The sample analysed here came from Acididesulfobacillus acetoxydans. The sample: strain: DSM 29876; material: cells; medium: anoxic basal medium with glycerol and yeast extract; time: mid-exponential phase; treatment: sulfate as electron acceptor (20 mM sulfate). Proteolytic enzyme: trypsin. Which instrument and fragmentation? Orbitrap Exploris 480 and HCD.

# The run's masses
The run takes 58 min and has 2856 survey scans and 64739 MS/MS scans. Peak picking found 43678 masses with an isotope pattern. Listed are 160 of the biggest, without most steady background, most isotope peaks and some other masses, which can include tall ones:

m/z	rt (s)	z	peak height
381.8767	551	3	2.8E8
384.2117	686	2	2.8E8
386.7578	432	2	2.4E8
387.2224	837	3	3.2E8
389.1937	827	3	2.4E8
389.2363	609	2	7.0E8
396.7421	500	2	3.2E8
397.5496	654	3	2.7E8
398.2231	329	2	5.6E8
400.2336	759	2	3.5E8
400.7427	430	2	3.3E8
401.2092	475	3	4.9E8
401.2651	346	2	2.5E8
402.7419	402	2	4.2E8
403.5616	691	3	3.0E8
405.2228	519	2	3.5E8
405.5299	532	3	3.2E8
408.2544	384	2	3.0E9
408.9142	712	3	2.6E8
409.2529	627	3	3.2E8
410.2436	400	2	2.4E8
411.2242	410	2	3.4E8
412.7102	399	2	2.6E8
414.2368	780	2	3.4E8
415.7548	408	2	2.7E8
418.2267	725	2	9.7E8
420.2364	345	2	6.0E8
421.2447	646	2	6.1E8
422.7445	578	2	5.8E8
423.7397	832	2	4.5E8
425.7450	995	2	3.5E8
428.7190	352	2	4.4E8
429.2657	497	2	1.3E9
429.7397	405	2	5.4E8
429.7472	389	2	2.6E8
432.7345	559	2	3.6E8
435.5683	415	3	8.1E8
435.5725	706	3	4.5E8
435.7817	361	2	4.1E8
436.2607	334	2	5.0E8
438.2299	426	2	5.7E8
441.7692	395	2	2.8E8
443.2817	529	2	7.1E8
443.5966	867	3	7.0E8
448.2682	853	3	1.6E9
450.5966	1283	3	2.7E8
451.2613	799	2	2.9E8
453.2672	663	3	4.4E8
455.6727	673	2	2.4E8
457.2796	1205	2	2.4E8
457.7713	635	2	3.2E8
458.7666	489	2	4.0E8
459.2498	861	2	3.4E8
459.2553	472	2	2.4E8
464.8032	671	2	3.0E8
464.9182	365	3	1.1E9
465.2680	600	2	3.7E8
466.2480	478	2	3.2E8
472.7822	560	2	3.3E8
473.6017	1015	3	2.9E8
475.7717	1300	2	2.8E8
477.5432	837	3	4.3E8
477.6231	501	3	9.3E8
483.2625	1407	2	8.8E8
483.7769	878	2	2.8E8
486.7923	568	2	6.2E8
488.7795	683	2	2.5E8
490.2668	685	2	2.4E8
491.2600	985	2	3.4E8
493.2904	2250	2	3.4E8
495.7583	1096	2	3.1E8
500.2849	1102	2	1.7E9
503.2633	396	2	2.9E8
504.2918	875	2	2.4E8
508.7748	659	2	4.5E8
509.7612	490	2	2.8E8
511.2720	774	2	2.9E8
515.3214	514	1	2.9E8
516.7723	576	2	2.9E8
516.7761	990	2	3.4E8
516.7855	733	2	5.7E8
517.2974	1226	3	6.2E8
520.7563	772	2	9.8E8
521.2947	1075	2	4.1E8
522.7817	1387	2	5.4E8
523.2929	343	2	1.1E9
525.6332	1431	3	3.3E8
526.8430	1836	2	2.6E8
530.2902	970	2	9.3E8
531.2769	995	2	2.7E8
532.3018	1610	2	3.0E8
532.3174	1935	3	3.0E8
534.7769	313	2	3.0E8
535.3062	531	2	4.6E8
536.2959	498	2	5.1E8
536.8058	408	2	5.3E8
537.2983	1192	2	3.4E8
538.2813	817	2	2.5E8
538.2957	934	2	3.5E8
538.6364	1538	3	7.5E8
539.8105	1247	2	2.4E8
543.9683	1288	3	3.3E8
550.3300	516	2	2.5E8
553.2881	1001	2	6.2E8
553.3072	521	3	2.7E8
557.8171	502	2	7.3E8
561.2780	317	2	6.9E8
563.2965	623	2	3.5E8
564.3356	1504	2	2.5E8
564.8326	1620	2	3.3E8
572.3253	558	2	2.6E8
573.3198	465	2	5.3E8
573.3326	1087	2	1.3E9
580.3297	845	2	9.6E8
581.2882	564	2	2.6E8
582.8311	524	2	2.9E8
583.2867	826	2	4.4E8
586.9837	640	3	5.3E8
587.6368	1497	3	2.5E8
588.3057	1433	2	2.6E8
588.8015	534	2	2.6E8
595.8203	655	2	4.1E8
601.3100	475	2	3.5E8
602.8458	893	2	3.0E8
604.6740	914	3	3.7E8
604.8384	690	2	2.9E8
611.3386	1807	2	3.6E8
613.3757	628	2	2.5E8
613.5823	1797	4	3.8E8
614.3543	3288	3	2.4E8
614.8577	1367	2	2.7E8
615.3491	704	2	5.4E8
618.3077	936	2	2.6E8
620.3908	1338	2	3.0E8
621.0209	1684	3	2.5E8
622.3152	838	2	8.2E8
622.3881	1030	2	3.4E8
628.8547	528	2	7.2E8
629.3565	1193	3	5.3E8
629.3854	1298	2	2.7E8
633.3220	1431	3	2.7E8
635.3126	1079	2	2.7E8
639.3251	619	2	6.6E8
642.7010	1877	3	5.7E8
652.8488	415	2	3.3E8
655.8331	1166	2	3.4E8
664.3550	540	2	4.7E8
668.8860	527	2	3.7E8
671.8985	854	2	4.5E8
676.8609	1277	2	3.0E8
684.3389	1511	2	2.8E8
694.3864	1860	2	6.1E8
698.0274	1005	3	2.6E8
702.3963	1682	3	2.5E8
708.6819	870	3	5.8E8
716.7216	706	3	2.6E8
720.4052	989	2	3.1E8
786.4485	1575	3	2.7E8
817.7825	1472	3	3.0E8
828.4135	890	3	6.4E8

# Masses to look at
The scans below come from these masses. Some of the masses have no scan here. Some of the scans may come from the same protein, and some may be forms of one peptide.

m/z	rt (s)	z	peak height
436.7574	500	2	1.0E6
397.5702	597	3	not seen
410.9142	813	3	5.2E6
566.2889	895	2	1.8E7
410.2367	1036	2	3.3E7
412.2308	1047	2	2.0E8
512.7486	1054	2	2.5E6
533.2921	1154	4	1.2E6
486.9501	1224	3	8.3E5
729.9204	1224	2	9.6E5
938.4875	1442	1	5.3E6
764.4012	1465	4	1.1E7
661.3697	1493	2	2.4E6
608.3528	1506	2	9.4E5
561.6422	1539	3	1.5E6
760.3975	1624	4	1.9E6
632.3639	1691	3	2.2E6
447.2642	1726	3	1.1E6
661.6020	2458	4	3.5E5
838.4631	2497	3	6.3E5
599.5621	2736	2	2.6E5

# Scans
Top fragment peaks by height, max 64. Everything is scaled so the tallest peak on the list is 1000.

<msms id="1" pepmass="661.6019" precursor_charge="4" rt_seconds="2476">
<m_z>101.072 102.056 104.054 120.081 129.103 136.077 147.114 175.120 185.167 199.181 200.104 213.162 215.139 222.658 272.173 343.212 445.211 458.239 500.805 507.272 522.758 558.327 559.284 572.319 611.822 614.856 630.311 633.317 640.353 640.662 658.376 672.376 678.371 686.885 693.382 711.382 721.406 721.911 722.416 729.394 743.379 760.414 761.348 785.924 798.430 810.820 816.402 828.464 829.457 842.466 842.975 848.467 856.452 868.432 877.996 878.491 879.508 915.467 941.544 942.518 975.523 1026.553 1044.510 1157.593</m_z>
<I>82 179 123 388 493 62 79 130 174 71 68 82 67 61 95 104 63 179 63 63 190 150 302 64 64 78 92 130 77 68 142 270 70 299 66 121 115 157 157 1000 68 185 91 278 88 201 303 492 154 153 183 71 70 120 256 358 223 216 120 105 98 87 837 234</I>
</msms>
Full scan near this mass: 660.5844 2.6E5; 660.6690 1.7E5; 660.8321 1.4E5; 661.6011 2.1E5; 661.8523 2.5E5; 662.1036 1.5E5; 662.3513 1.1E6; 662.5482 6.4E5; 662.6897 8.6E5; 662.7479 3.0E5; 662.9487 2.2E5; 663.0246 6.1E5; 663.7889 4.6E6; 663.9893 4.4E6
Assignment: SEKEVGMQALEDSIERVIAGPEKK
How sure: 90%
Fragment ions: {"Q immonium": 101.07, "E immonium": 102.06, "M immonium": 104.05, "y1-H2O": 129.10, "y1": 147.11, "b8^2": 445.21, "y5": 558.33, "b6": 630.31, "y13^2": 721.41, "y13^2 13C": 721.91, "y13^2 13C2": 722.42, "b7": 761.35, "y14^2": 785.92, "y15^2": 842.47, "y15^2 13C": 842.98, "y16^2": 878.00, "y16^2 13C": 878.49}

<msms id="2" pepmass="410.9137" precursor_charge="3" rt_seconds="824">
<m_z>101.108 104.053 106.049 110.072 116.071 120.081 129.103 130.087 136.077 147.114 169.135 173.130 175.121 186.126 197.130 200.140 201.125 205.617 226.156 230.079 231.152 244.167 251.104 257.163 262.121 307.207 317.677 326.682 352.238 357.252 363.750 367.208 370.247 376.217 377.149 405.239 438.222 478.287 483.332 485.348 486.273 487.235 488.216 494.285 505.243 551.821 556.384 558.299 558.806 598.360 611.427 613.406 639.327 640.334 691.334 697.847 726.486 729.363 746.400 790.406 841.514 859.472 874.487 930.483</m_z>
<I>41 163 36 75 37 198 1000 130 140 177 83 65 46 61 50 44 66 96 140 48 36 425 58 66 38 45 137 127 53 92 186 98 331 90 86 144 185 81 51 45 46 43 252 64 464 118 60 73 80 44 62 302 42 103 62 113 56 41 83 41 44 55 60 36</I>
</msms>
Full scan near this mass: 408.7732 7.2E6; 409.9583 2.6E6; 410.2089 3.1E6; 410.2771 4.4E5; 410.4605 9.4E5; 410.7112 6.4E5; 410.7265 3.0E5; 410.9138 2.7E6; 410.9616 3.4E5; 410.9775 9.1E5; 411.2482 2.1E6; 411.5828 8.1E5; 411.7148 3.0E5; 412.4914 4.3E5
Assignment: KFNDLGAKIPK
How sure: 99%
Fragment ions: {"a1": 101.11, "F immonium": 120.08, "y1-H2O": 129.10, "y1-NH3": 130.09, "y1": 147.11, "AK internal": 200.14, "y2-H2O": 226.16, "ND internal": 230.08, "y2": 244.17, "GAK internal": 257.16, "FN internal": 262.12, "y6^2": 307.21, "y3": 357.25, "y7^2": 363.75, "LGAK internal": 370.25, "FND internal": 377.15, "parent-NH3^3": 405.24, "y9^2": 478.29, "y4": 485.35, "b4-H2O": 487.24, "b4-NH3": 488.22, "b9^2": 494.29, "b4": 505.24, "y10^2": 551.82, "y5": 556.38, "y6": 613.41, "y7": 726.49, "b7-NH3": 729.36, "y8": 841.51, "b8": 874.49}

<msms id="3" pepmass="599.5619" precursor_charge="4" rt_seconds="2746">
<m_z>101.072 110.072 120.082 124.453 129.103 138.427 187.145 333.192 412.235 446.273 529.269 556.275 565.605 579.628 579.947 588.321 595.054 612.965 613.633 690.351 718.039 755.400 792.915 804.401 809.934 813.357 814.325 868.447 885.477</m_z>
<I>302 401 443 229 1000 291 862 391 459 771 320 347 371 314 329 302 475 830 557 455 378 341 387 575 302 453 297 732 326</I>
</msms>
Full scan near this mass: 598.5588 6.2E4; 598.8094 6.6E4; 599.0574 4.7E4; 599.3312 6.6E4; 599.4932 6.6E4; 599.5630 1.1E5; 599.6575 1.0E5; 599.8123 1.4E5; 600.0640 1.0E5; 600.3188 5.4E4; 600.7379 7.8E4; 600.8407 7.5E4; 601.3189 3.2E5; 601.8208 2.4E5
Assignment: RTPGFTGADLANLVNEAALLSAR, carrying a potassium ion in place of a proton (+37.956 Da) at an undetermined site
How sure: 40%
Fragment ions: {"F immonium": 120.08, "y3": 333.19, "b4": 412.24, "y4": 446.27, "parent-H2O^4": 595.05, "y13^2": 690.35, "b15-H2O^2": 755.40, "y15^2": 804.40, "y17^2": 868.45}

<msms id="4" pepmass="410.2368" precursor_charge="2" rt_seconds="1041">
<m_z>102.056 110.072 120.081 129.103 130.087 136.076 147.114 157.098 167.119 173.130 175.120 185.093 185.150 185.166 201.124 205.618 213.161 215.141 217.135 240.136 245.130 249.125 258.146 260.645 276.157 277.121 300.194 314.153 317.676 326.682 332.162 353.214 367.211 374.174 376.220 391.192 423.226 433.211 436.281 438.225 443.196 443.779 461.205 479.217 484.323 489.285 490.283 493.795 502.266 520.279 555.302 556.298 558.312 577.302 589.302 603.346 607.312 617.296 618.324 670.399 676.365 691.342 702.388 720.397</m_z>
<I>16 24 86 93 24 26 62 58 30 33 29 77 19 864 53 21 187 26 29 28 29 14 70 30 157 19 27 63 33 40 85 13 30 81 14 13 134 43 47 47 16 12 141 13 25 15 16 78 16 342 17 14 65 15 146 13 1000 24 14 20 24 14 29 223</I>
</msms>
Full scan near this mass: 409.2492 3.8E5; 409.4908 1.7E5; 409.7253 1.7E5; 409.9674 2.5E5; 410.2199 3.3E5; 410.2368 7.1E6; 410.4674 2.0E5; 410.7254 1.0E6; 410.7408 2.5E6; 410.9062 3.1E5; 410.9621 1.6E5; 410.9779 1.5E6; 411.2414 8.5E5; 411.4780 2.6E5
Assignment: VISPFEK
How sure: 99%
Fragment ions: {"E immonium": 102.06, "F immonium": 120.08, "y1-H2O": 129.10, "y1-NH3": 130.09, "y1": 147.11, "SP-CO internal": 157.10, "IS-CO internal": 173.13, "SP internal": 185.09, "a2": 185.17, "IS internal": 201.12, "b2": 213.16, "PF-CO internal": 217.14, "PF internal": 245.13, "FE-CO internal": 249.13, "y2-H2O": 258.15, "y4^2": 260.65, "y2": 276.16, "FE internal": 277.12, "b3": 300.19, "SPF-H2O internal": 314.15, "SPF internal": 332.16, "PFE internal": 374.17, "y3": 423.23, "SPFE internal": 461.21, "y4-H2O": 502.27, "y4": 520.28, "y5-H2O": 589.30, "y5": 607.31, "y6-H2O": 702.39, "y6": 720.40}

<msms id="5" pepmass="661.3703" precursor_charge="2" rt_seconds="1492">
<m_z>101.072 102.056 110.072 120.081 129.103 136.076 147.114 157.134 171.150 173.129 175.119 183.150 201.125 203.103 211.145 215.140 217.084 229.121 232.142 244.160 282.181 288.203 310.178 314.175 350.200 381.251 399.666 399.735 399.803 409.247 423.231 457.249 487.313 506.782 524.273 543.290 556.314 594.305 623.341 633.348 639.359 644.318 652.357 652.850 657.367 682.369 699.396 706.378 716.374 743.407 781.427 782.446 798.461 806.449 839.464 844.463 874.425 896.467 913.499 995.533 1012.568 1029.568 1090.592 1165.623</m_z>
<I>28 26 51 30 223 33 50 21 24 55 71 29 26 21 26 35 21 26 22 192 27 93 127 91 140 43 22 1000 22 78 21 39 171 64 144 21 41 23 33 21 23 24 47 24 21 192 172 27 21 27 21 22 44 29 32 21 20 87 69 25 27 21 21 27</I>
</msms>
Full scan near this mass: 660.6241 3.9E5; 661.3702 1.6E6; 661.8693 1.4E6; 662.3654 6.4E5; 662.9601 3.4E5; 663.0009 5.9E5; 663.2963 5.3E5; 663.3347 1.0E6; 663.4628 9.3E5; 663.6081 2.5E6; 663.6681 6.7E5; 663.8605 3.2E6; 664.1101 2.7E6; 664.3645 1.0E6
Assignment: [-17.0265]-QVVVDVPDVRGR
How sure: 99%
Fragment ions: {"Q immonium": 101.07, "y1": 175.12, "y2": 232.14, "a3": 282.18, "b3": 310.18, "VVD internal": 314.18, "y6^2": 350.20, "a4": 381.25, "y7^2": 399.74, "b4": 409.25, "y8^2": 457.25, "y4": 487.31, "y9^2": 506.78, "b5": 524.27, "y10^2": 556.31, "b6": 623.34, "parent-H2O^2": 652.36, "parent-NH3^2": 652.85, "y6-NH3": 682.37, "y6": 699.40, "y7-NH3": 781.43, "y7": 798.46, "y8-NH3": 896.47, "y8": 913.50, "y9-NH3": 995.53, "y9": 1012.57, "b10": 1090.59}

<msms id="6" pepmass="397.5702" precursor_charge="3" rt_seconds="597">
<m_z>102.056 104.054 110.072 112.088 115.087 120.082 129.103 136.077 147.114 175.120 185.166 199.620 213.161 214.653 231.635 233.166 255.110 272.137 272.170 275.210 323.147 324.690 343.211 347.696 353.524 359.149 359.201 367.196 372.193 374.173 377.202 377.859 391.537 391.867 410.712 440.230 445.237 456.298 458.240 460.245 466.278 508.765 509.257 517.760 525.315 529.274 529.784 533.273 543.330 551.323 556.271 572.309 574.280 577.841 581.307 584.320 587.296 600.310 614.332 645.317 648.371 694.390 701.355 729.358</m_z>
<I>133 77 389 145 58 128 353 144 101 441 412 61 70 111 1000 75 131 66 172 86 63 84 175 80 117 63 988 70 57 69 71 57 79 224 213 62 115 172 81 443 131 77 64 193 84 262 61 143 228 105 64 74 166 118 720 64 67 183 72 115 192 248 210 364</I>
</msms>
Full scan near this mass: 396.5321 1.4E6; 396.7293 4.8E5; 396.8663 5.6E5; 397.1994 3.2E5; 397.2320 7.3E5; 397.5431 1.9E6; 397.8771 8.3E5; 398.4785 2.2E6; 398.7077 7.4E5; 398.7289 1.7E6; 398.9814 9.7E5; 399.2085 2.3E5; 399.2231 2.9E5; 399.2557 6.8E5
Assignment: SRVISPFEKK
How sure: 99%
Fragment ions: {"E immonium": 102.06, "R-NH3 immonium": 112.09, "F immonium": 120.08, "y1-H2O": 129.10, "y1": 147.11, "b5^2": 272.17, "y2": 275.21, "y5^2": 324.69, "b3": 343.21, "y6-H2O^2": 359.20, "PFE internal": 374.17, "b4": 456.30, "b5-H2O": 525.32, "b5": 543.33, "y4": 551.32, "y5": 648.37}

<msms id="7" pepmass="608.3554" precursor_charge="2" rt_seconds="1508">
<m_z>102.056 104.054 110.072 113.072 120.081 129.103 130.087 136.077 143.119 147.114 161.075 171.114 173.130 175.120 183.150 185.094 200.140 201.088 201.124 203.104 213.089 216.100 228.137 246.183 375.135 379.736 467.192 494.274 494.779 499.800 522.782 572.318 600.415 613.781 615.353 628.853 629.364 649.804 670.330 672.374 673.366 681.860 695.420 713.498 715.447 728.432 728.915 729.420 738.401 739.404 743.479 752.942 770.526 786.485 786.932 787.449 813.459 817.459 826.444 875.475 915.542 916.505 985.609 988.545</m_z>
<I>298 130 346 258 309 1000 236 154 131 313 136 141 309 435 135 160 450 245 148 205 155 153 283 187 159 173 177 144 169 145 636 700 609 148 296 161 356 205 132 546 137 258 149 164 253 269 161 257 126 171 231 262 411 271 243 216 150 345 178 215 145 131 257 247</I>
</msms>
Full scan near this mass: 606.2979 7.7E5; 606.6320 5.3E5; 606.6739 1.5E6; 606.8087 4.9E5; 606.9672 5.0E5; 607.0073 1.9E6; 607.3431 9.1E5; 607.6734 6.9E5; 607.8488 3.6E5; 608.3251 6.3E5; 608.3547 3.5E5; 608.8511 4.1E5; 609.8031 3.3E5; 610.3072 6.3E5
Assignment: ETGGTGIGLALVK
How sure: 99%
Fragment ions: {"a1": 102.06, "y1-H2O": 129.10, "y1-NH3": 130.09, "y1": 147.11, "a2": 203.10, "b2-H2O": 213.09, "y2": 246.18, "y6": 600.42, "y7": 713.50, "y8": 770.53, "y11": 985.61}

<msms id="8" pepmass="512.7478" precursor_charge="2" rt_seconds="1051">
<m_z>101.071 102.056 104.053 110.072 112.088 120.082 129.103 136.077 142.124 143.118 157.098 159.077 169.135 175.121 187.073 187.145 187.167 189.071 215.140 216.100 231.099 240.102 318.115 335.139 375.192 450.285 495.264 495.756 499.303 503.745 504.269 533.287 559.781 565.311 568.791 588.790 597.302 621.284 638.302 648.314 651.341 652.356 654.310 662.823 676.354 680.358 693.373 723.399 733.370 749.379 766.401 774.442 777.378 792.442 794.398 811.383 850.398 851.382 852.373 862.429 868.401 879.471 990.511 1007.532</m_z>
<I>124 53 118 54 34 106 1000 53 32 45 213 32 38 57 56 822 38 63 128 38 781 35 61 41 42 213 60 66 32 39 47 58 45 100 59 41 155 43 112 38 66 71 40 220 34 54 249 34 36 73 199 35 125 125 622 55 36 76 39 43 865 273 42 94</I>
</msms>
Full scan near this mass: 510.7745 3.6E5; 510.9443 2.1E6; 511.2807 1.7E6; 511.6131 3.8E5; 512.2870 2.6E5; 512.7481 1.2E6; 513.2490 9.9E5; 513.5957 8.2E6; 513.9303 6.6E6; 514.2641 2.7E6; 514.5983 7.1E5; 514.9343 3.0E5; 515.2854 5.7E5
Assignment: GVGYRFNPD
How sure: 99%
Fragment ions: {"R-NH3 immonium": 112.09, "F immonium": 120.08, "a2": 129.10, "Y immonium": 136.08, "b2": 157.10, "y2": 231.10, "parent-H2O^2": 503.75, "b5": 533.29, "y5": 648.31, "b6": 680.36, "a7": 766.40, "b7-NH3": 777.38, "b7": 794.40, "y6": 811.38, "y7-H2O": 850.40, "y7-NH3": 851.38, "y7": 868.40}
Probably mixed in: TIMGEQSVQDFRK (3+, m/z 513.60): b2 215.14, y3 450.29, y4 565.31, y5 693.37, y6 792.44, y7 879.47, y8 1007.53

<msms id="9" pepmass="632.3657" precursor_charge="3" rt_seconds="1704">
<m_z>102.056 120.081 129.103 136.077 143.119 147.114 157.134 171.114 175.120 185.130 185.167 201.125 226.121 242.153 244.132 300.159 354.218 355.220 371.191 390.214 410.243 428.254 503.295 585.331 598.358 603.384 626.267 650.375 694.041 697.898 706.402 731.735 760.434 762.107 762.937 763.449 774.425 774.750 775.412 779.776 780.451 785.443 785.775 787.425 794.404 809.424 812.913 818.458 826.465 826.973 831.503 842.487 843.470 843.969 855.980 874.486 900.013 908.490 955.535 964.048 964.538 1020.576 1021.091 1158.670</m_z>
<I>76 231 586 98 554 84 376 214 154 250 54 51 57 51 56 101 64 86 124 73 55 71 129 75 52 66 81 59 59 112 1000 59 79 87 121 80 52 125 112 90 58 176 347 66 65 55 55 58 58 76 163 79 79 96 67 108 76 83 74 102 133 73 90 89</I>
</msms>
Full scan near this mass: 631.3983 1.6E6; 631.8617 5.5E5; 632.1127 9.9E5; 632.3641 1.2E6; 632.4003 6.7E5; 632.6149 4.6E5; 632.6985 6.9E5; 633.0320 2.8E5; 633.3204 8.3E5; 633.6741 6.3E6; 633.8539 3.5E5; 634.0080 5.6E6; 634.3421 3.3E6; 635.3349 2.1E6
Assignment: ALADLPGVNNVEVSLAGKK
How sure: 90%
Fragment ions: {"E immonium": 102.06, "y1-H2O": 129.10, "y1": 147.11, "a2": 157.13, "b2": 185.13, "LAD internal": 300.16, "b4": 371.19, "y6": 603.38, "y14-NH3^2": 697.90, "y14^2": 706.40, "y15^2": 762.94, "y8": 831.50, "y17^2": 855.98, "y11": 1158.67}
Probably mixed in: AVADKIQLEEKIQALNKEISQR (4+, m/z 631.86): b2 171.11, y1 175.12, b3 242.15, y3 390.21, y4 503.30, b6 598.36, y6 760.43

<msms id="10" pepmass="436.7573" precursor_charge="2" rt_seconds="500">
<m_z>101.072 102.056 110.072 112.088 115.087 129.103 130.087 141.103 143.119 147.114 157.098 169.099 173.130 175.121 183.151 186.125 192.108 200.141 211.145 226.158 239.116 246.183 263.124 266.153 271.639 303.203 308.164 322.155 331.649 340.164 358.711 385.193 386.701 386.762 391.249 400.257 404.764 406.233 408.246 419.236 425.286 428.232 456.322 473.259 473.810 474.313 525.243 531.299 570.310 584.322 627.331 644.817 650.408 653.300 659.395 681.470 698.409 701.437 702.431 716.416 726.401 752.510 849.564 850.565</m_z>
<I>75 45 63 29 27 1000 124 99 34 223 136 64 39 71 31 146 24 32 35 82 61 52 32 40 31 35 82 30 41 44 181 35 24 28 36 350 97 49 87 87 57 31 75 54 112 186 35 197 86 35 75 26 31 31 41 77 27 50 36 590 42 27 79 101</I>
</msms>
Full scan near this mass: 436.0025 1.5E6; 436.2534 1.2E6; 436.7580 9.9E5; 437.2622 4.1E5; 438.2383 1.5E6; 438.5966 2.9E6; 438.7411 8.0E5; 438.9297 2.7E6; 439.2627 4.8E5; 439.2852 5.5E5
Assignment: GVGKMPGVK
How sure: 99%
Fragment ions: {"a2": 129.10, "y1-NH3": 130.09, "y1": 147.11, "b2": 157.10, "a3": 186.13, "y2": 246.18, "y5^2": 266.15, "y3": 303.20, "y7^2": 358.71, "MPGV internal": 385.19, "y4": 400.26, "y8^2": 408.25, "b5": 473.26, "y5": 531.30, "b6": 570.31, "b7": 627.33, "y6": 659.40, "a8": 698.41, "y7": 716.42, "b8": 726.40}
Probably mixed in: THTANQAAPPAPKPIVK (4+, m/z 436.00): b2 239.12, b3 340.16, y4 456.32, b5 525.24, b6 653.30, y6 681.47, y7 752.51, y8 849.56

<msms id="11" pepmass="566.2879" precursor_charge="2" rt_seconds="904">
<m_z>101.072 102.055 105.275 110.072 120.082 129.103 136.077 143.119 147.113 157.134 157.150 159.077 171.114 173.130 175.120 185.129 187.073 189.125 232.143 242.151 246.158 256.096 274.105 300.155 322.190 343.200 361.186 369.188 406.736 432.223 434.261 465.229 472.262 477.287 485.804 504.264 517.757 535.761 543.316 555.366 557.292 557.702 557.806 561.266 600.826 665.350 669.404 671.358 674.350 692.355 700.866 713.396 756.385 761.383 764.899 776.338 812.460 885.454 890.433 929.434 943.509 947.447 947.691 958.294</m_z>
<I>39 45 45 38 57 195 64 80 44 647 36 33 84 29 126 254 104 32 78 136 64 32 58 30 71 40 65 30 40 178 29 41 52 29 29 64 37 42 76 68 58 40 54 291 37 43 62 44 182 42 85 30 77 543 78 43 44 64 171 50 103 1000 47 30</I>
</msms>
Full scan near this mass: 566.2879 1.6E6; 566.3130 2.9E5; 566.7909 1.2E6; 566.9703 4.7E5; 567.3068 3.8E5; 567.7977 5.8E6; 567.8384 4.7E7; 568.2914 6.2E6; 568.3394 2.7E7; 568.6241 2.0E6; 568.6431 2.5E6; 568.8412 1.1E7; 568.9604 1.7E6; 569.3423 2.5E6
Assignment: ALGESLEAEGR
How sure: 99%
Fragment ions: {"E immonium": 102.06, "LG-CO internal": 143.12, "a2": 157.13, "GE-CO internal": 159.08, "LG internal": 171.11, "y1": 175.12, "b2": 185.13, "GE internal": 187.07, "y2": 232.14, "b3": 242.15, "GES-H2O internal": 256.10, "GES internal": 274.11, "LGE internal": 300.16, "y3": 361.19, "y4": 432.22, "y5": 561.27, "y6": 674.35, "y7": 761.38, "y8": 890.43, "y9-H2O": 929.43, "y9": 947.45}

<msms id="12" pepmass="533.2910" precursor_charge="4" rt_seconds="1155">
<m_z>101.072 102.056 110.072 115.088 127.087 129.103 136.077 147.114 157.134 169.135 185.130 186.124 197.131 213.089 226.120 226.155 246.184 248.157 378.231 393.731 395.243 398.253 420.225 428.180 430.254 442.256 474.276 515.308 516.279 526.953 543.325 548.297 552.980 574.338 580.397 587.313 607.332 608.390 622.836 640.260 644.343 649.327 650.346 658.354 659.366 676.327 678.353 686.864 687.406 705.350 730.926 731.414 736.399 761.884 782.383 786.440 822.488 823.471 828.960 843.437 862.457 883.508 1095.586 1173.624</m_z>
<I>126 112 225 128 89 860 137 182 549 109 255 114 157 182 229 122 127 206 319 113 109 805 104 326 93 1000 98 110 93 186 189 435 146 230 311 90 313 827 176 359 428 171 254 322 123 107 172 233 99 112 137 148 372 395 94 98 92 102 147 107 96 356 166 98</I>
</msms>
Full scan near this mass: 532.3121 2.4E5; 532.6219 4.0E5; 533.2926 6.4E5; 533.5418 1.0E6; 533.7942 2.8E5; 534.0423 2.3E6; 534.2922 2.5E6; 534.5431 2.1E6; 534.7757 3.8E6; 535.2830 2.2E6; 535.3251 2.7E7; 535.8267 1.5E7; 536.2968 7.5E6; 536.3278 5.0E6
Assignment: QRLPLPQSDPDPKDSRPAL
How sure: 99%
Fragment ions: {"a1": 101.07, "y2-H2O": 185.13, "b4^2": 248.16, "y7^2": 393.73, "b3": 398.25, "PQSD internal": 428.18, "y8^2": 442.26, "y5": 543.33, "y10^2": 548.30, "a5": 580.40, "b5": 608.39, "PQSDPD internal": 640.26, "y12^2": 649.33, "y6": 658.35, "y14^2": 761.88, "y8": 883.51, "y10": 1095.59}

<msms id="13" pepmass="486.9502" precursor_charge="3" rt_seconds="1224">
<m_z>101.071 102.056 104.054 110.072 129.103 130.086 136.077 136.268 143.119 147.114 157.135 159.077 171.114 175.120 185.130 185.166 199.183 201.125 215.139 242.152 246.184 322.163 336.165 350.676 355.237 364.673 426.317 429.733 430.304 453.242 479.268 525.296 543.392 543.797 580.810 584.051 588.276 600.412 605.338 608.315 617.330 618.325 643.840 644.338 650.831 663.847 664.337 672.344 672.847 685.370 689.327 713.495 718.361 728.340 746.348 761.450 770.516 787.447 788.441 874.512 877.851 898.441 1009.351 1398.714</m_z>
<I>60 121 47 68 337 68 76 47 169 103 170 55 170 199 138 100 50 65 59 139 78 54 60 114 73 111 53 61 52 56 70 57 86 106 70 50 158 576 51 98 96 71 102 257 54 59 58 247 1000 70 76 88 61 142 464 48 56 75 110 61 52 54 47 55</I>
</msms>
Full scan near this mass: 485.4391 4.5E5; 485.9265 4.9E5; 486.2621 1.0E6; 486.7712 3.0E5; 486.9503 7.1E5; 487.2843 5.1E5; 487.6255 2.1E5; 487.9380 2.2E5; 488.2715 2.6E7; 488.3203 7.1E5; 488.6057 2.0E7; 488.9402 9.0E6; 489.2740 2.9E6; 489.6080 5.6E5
Against scan 7, this peptide measures about 243.13 Da heavier. The peaks in common include that scan's y1, y2, y6, y7 and y8.
Assignment: SRETGGTGIGLALVK
How sure: 99%
Fragment ions: {"E immonium": 102.06, "y1-H2O": 129.10, "y1-NH3": 130.09, "y1": 147.11, "GLA internal": 242.15, "y2": 246.18, "b7-H2O^2": 336.17, "IGLA internal": 355.24, "b8-H2O^2": 364.67, "y4": 430.30, "y5": 543.39, "b6": 588.28, "y6": 600.41, "b7": 689.33, "y7": 713.50, "b8-H2O": 728.34, "b8": 746.35, "y8": 770.52, "b10-H2O": 898.44}

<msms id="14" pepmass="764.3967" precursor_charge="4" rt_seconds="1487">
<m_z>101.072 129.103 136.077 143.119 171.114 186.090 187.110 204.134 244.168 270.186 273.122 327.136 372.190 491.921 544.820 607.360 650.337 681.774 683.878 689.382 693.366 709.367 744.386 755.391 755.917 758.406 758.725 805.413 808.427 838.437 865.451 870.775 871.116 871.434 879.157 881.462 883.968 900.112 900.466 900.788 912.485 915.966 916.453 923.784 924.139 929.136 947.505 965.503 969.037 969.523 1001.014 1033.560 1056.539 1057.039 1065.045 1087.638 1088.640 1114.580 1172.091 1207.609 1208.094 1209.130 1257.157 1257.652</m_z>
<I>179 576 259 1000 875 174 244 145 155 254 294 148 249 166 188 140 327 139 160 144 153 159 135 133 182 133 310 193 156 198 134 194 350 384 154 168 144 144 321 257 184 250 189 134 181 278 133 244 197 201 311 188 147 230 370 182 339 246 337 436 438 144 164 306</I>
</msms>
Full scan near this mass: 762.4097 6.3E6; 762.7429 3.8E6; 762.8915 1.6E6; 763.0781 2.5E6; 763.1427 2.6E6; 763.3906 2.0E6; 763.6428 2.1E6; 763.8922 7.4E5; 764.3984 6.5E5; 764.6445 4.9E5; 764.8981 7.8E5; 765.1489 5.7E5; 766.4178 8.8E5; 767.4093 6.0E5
Assignment: AVVSGQVADVQAVTDKTVNQYSVTM[+15.9949]KDGK
How sure: 90%
Fragment ions: {"Q immonium": 101.07, "y1-H2O": 129.10, "Y immonium": 136.08, "a2": 143.12, "b2": 171.11, "y2-NH3": 187.11, "y2": 204.13, "b3": 270.19, "SGQ internal": 273.12, "VSGQ internal": 372.19, "y22^3": 805.41, "y23^3": 838.44, "y15^2": 865.45, "y8": 881.46, "y25^3": 900.11, "y16^2": 915.97, "y26^3": 929.14, "y17^2": 965.50, "y18^2": 1001.01, "y19-NH3^2": 1056.54, "y19-NH3^2 13C": 1057.04, "y19^2": 1065.05, "y20^2": 1114.58, "y21^2": 1172.09, "y22^2": 1207.61, "y23^2": 1257.16, "y23^2 13C": 1257.65}

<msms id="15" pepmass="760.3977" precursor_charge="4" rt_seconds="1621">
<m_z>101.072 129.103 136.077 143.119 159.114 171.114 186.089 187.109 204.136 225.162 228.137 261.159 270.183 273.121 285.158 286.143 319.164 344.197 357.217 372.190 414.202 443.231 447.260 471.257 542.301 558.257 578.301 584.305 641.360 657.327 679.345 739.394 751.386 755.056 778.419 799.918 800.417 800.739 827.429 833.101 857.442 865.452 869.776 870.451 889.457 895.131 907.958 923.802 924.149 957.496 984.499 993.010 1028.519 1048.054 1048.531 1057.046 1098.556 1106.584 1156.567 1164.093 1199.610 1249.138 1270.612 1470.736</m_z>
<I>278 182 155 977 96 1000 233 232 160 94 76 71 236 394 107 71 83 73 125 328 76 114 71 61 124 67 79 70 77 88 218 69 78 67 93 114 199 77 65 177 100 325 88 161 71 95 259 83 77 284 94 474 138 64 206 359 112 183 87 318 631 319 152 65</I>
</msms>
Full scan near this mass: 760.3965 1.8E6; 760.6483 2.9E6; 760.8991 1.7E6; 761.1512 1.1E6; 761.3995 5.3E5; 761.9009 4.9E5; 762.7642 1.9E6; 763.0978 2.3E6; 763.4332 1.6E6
Compared with scan 14, the neutral mass is about 16.00 Da lighter. The peaks in common include scan 14's b2, b3 and y2. Shifted by that mass, divided by the ion's charge: scan 14's y8 to 865.45, y15^2 to 857.44, y16^2 to 907.96, y17^2 to 957.50, y18^2 to 993.01.
Assignment: AVVSGQVADVQAVTDKTVNQYSVTMKDGK
How sure: 99%
Fragment ions: {"Q immonium": 101.07, "y1-H2O": 129.10, "Y immonium": 136.08, "a2": 143.12, "b2": 171.11, "GQ internal": 186.09, "y2-NH3": 187.11, "y2": 204.14, "QV internal": 228.14, "b3": 270.18, "SGQ internal": 273.12, "GQV internal": 285.16, "VAD internal": 286.14, "y3": 319.16, "b4": 357.22, "VSGQ internal": 372.19, "QVAD internal": 414.20, "TVNQ internal": 443.23, "y4": 447.26, "b6": 542.30, "y5": 578.30, "b7": 641.36, "y6": 679.35, "y7": 778.42, "y14^2": 799.92, "y14^2 13C": 800.42, "b9": 827.43, "y23^3": 833.10, "y15^2": 857.44, "y8": 865.45, "y16^2": 907.96, "y26^3": 923.80, "y17^2": 957.50, "y18-NH3^2": 984.50, "y18^2": 993.01, "y9": 1028.52, "y19-NH3^2": 1048.53, "y19^2": 1057.05, "y20^2": 1106.58, "y10": 1156.57, "y21^2": 1164.09, "y22^2": 1199.61, "y23^2": 1249.14, "y11": 1270.61, "y13": 1470.74}

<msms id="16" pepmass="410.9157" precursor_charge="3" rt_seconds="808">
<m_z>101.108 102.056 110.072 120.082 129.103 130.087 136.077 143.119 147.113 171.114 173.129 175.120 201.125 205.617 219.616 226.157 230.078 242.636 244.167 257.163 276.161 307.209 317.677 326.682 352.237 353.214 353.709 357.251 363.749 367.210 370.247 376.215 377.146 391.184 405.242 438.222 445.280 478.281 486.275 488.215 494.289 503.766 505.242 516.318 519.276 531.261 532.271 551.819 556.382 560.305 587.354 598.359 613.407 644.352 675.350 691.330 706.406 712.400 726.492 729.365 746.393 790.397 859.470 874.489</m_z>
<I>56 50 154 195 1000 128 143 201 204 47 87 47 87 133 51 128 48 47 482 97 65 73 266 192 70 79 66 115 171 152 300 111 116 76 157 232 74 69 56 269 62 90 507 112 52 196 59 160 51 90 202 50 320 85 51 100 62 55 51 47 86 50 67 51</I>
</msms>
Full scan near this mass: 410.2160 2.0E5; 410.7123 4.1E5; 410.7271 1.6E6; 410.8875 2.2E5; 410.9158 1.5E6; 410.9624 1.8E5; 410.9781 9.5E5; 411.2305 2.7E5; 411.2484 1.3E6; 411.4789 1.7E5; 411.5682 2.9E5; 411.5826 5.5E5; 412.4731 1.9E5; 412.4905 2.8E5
Same precursor as scan 2 and at about the same time. Shared peaks include scan 2's y3, y5, y6, y6^2, y7, y7^2, y9^2 and y10^2.
Assignment: KFNDLGAKIPK
How sure: 99%
Fragment ions: {"a1": 101.11, "F immonium": 120.08, "y1-H2O": 129.10, "y1-NH3": 130.09, "y1": 147.11, "y2-H2O": 226.16, "y2": 244.17, "GAK internal": 257.16, "y6^2": 307.21, "y3": 357.25, "y7^2": 363.75, "LGAK internal": 370.25, "FND internal": 377.15, "parent-NH3^3": 405.24, "y9^2": 478.28, "b4-NH3": 488.22, "b9^2": 494.29, "b4": 505.24, "y10^2": 551.82, "y5": 556.38, "y6": 613.41, "b6": 675.35, "y7": 726.49, "b7-NH3": 729.37, "b7": 746.39, "b8": 874.49}
Probably mixed in: RGSHITVVVGDKKED (4+, m/z 410.73): y3 391.18, b4 438.22, y4 519.28, y6 691.33, y7 790.40

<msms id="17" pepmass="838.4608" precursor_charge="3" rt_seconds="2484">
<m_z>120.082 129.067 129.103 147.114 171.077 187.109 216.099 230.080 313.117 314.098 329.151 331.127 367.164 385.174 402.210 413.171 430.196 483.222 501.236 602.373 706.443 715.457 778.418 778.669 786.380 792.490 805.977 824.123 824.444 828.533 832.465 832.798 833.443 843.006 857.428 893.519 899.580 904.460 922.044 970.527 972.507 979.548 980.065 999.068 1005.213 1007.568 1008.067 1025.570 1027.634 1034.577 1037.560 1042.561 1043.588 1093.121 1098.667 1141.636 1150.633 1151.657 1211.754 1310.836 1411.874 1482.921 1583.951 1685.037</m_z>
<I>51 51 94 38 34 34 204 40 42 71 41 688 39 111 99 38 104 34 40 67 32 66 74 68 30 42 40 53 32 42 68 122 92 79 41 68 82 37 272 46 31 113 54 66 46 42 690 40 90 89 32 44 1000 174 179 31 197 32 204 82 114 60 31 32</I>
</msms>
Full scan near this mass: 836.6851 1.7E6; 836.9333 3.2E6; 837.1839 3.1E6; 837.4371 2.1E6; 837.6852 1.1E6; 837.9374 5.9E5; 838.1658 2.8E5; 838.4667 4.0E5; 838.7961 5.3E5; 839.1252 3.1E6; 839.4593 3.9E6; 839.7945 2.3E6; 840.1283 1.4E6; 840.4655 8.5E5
Assignment: RTPGFTGADLANLVNEAALLSARR
How sure: 60%
Fragment ions: {"F immonium": 120.08, "y5": 602.37, "y6": 715.46, "y15^2": 805.98, "parent-H2O^3": 832.47, "parent-NH3^3": 832.80, "y20-H2O^2": 1042.56}
Probably mixed in: TNDVAGDGTTTATVLAQAIIREGLK (3+, m/z 839.12): y1 147.11, b2 216.10, b3 331.13, b4 430.20, y7 828.53, y10 1098.67, y11 1211.75, y15 1583.95

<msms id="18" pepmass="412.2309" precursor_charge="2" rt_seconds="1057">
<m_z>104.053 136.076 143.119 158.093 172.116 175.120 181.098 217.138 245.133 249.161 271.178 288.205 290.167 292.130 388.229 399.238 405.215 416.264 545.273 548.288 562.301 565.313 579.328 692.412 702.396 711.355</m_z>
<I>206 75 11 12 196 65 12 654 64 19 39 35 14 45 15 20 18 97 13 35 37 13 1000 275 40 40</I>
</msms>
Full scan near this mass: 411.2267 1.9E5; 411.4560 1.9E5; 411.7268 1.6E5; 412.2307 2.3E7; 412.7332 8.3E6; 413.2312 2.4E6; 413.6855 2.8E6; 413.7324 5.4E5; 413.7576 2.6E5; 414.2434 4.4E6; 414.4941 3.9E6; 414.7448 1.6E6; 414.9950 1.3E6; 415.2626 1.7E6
Assignment: MIAGYLR
How sure: 60%
Fragment ions: {"M immonium": 104.05, "Y immonium": 136.08, "y1-NH3": 158.09, "y1": 175.12, "a2": 217.14, "b2": 245.13, "y2-NH3": 271.18, "y2": 288.21, "y5^2": 290.17, "AGY internal": 292.13, "IAGY internal": 405.22, "y5-NH3": 562.30, "y5": 579.33, "y6": 692.41}

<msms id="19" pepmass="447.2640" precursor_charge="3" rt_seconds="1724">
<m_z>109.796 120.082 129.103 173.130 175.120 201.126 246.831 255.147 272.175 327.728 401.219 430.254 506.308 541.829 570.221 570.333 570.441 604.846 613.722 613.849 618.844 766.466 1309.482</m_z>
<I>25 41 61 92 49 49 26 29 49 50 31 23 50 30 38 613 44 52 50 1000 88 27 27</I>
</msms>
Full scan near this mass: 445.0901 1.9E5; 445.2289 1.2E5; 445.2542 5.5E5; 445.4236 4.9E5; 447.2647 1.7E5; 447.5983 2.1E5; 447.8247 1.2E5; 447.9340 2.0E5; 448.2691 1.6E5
Assignment: LSGADLERILPR
How sure: 99%
Fragment ions: {"a2": 173.13, "y1": 175.12, "b2": 201.13, "y2-NH3": 255.15, "y2": 272.18, "y5^2": 327.73, "y8^2": 506.31, "y9^2": 541.83, "y10^2": 570.33, "y11-H2O^2": 604.85, "y11^2": 613.85, "y6-NH3": 766.47}

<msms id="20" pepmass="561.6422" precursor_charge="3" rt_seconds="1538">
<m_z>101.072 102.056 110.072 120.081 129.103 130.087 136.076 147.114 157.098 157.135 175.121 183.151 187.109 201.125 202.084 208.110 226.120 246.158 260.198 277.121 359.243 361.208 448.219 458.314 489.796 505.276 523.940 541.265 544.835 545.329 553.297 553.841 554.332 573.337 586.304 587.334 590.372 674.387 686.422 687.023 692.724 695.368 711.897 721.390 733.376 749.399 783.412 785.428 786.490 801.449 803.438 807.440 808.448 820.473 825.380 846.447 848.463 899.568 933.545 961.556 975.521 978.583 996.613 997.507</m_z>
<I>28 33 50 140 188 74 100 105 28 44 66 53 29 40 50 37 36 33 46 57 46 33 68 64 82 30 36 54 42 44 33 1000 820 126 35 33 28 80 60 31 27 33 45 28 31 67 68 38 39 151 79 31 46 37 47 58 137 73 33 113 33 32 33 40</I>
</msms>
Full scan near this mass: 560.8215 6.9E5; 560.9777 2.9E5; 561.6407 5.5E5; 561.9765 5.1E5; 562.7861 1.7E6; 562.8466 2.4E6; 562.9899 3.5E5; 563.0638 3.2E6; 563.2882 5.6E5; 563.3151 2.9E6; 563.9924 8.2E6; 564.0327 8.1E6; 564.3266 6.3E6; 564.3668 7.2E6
Assignment: NKPLSQDVDLDVLAR
How sure: 90%
Fragment ions: {"Q immonium": 101.07, "y1": 175.12, "b2-NH3": 226.12, "y2": 246.16, "y3": 359.24, "y4": 458.31, "y5": 573.34, "y6": 686.42, "y13-H2O^2": 711.90, "b7": 783.41, "y7": 801.45, "b9": 997.51}

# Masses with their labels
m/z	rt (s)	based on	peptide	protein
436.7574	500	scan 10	GVGKMPGVK	Copper-exporting P-type ATPase (A0A8S0Y287)
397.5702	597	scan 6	SRVISPFEKK	ftsH
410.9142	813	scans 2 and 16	KFNDLGAKIPK	ftsH
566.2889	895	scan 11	ALGESLEAEGR	dapF
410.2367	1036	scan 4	VISPFEK	ftsH
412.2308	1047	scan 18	MIAGYLR (uncertain)	-
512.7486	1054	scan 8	GVGYRFNPD	Stage 0 sporulation protein A homolog (A0A8S0XBA9)
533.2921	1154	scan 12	QRLPLPQSDPDPKDSRPAL	histidine kinase (A0A8S0WX05)
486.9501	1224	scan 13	SRETGGTGIGLALVK	histidine kinase (A0A8S0WX05)
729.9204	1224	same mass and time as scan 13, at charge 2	SRETGGTGIGLALVK	histidine kinase (A0A8S0WX05)
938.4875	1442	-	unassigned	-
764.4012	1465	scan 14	AVVSGQVADVQAVTDKTVNQYSVTM[+15.9949]KDGK	ftsH
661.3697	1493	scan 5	[-17.0265]-QVVVDVPDVRGR	ftsH
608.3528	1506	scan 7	ETGGTGIGLALVK	histidine kinase (A0A8S0WX05)
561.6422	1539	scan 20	NKPLSQDVDLDVLAR	ftsH
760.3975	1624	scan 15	AVVSGQVADVQAVTDKTVNQYSVTMKDGK	ftsH
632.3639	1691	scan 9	ALADLPGVNNVEVSLAGKK	Copper-exporting P-type ATPase (A0A8S0Y287)
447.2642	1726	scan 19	LSGADLERILPR	truB
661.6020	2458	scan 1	SEKEVGMQALEDSIERVIAGPEKK	ftsH
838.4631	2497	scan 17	RTPGFTGADLANLVNEAALLSARR (uncertain)	ftsH, if the peptide is right
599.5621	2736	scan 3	RTPGFTGADLANLVNEAALLSAR + a potassium ion in place of a proton (+37.956 Da) (site open) (only a guess)	ftsH, if the peptide is right

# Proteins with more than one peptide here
- Scans 1, 2, 4, 5, 6, 14, 15, 16 and 20: 7 peptides of ATP-dependent zinc metalloprotease FtsH (ftsH, A0A8S0W6J9). These scans cover residues 42-70, 181-191, 321-332, 342-356 and 381-414 of its 658 residues. Scans 3 and 17 may belong here too.
- Scans 7, 12 and 13: 3 peptides of histidine kinase (DEACI_1294, A0A8S0WX05). These scans cover residues 418-432 and 468-486 of its 486 residues.
- Scans 9 and 10: 2 peptides of Copper-exporting P-type ATPase (DEACI_1058, A0A8S0Y287). These scans cover residues 36-54 and 191-199 of its 967 residues.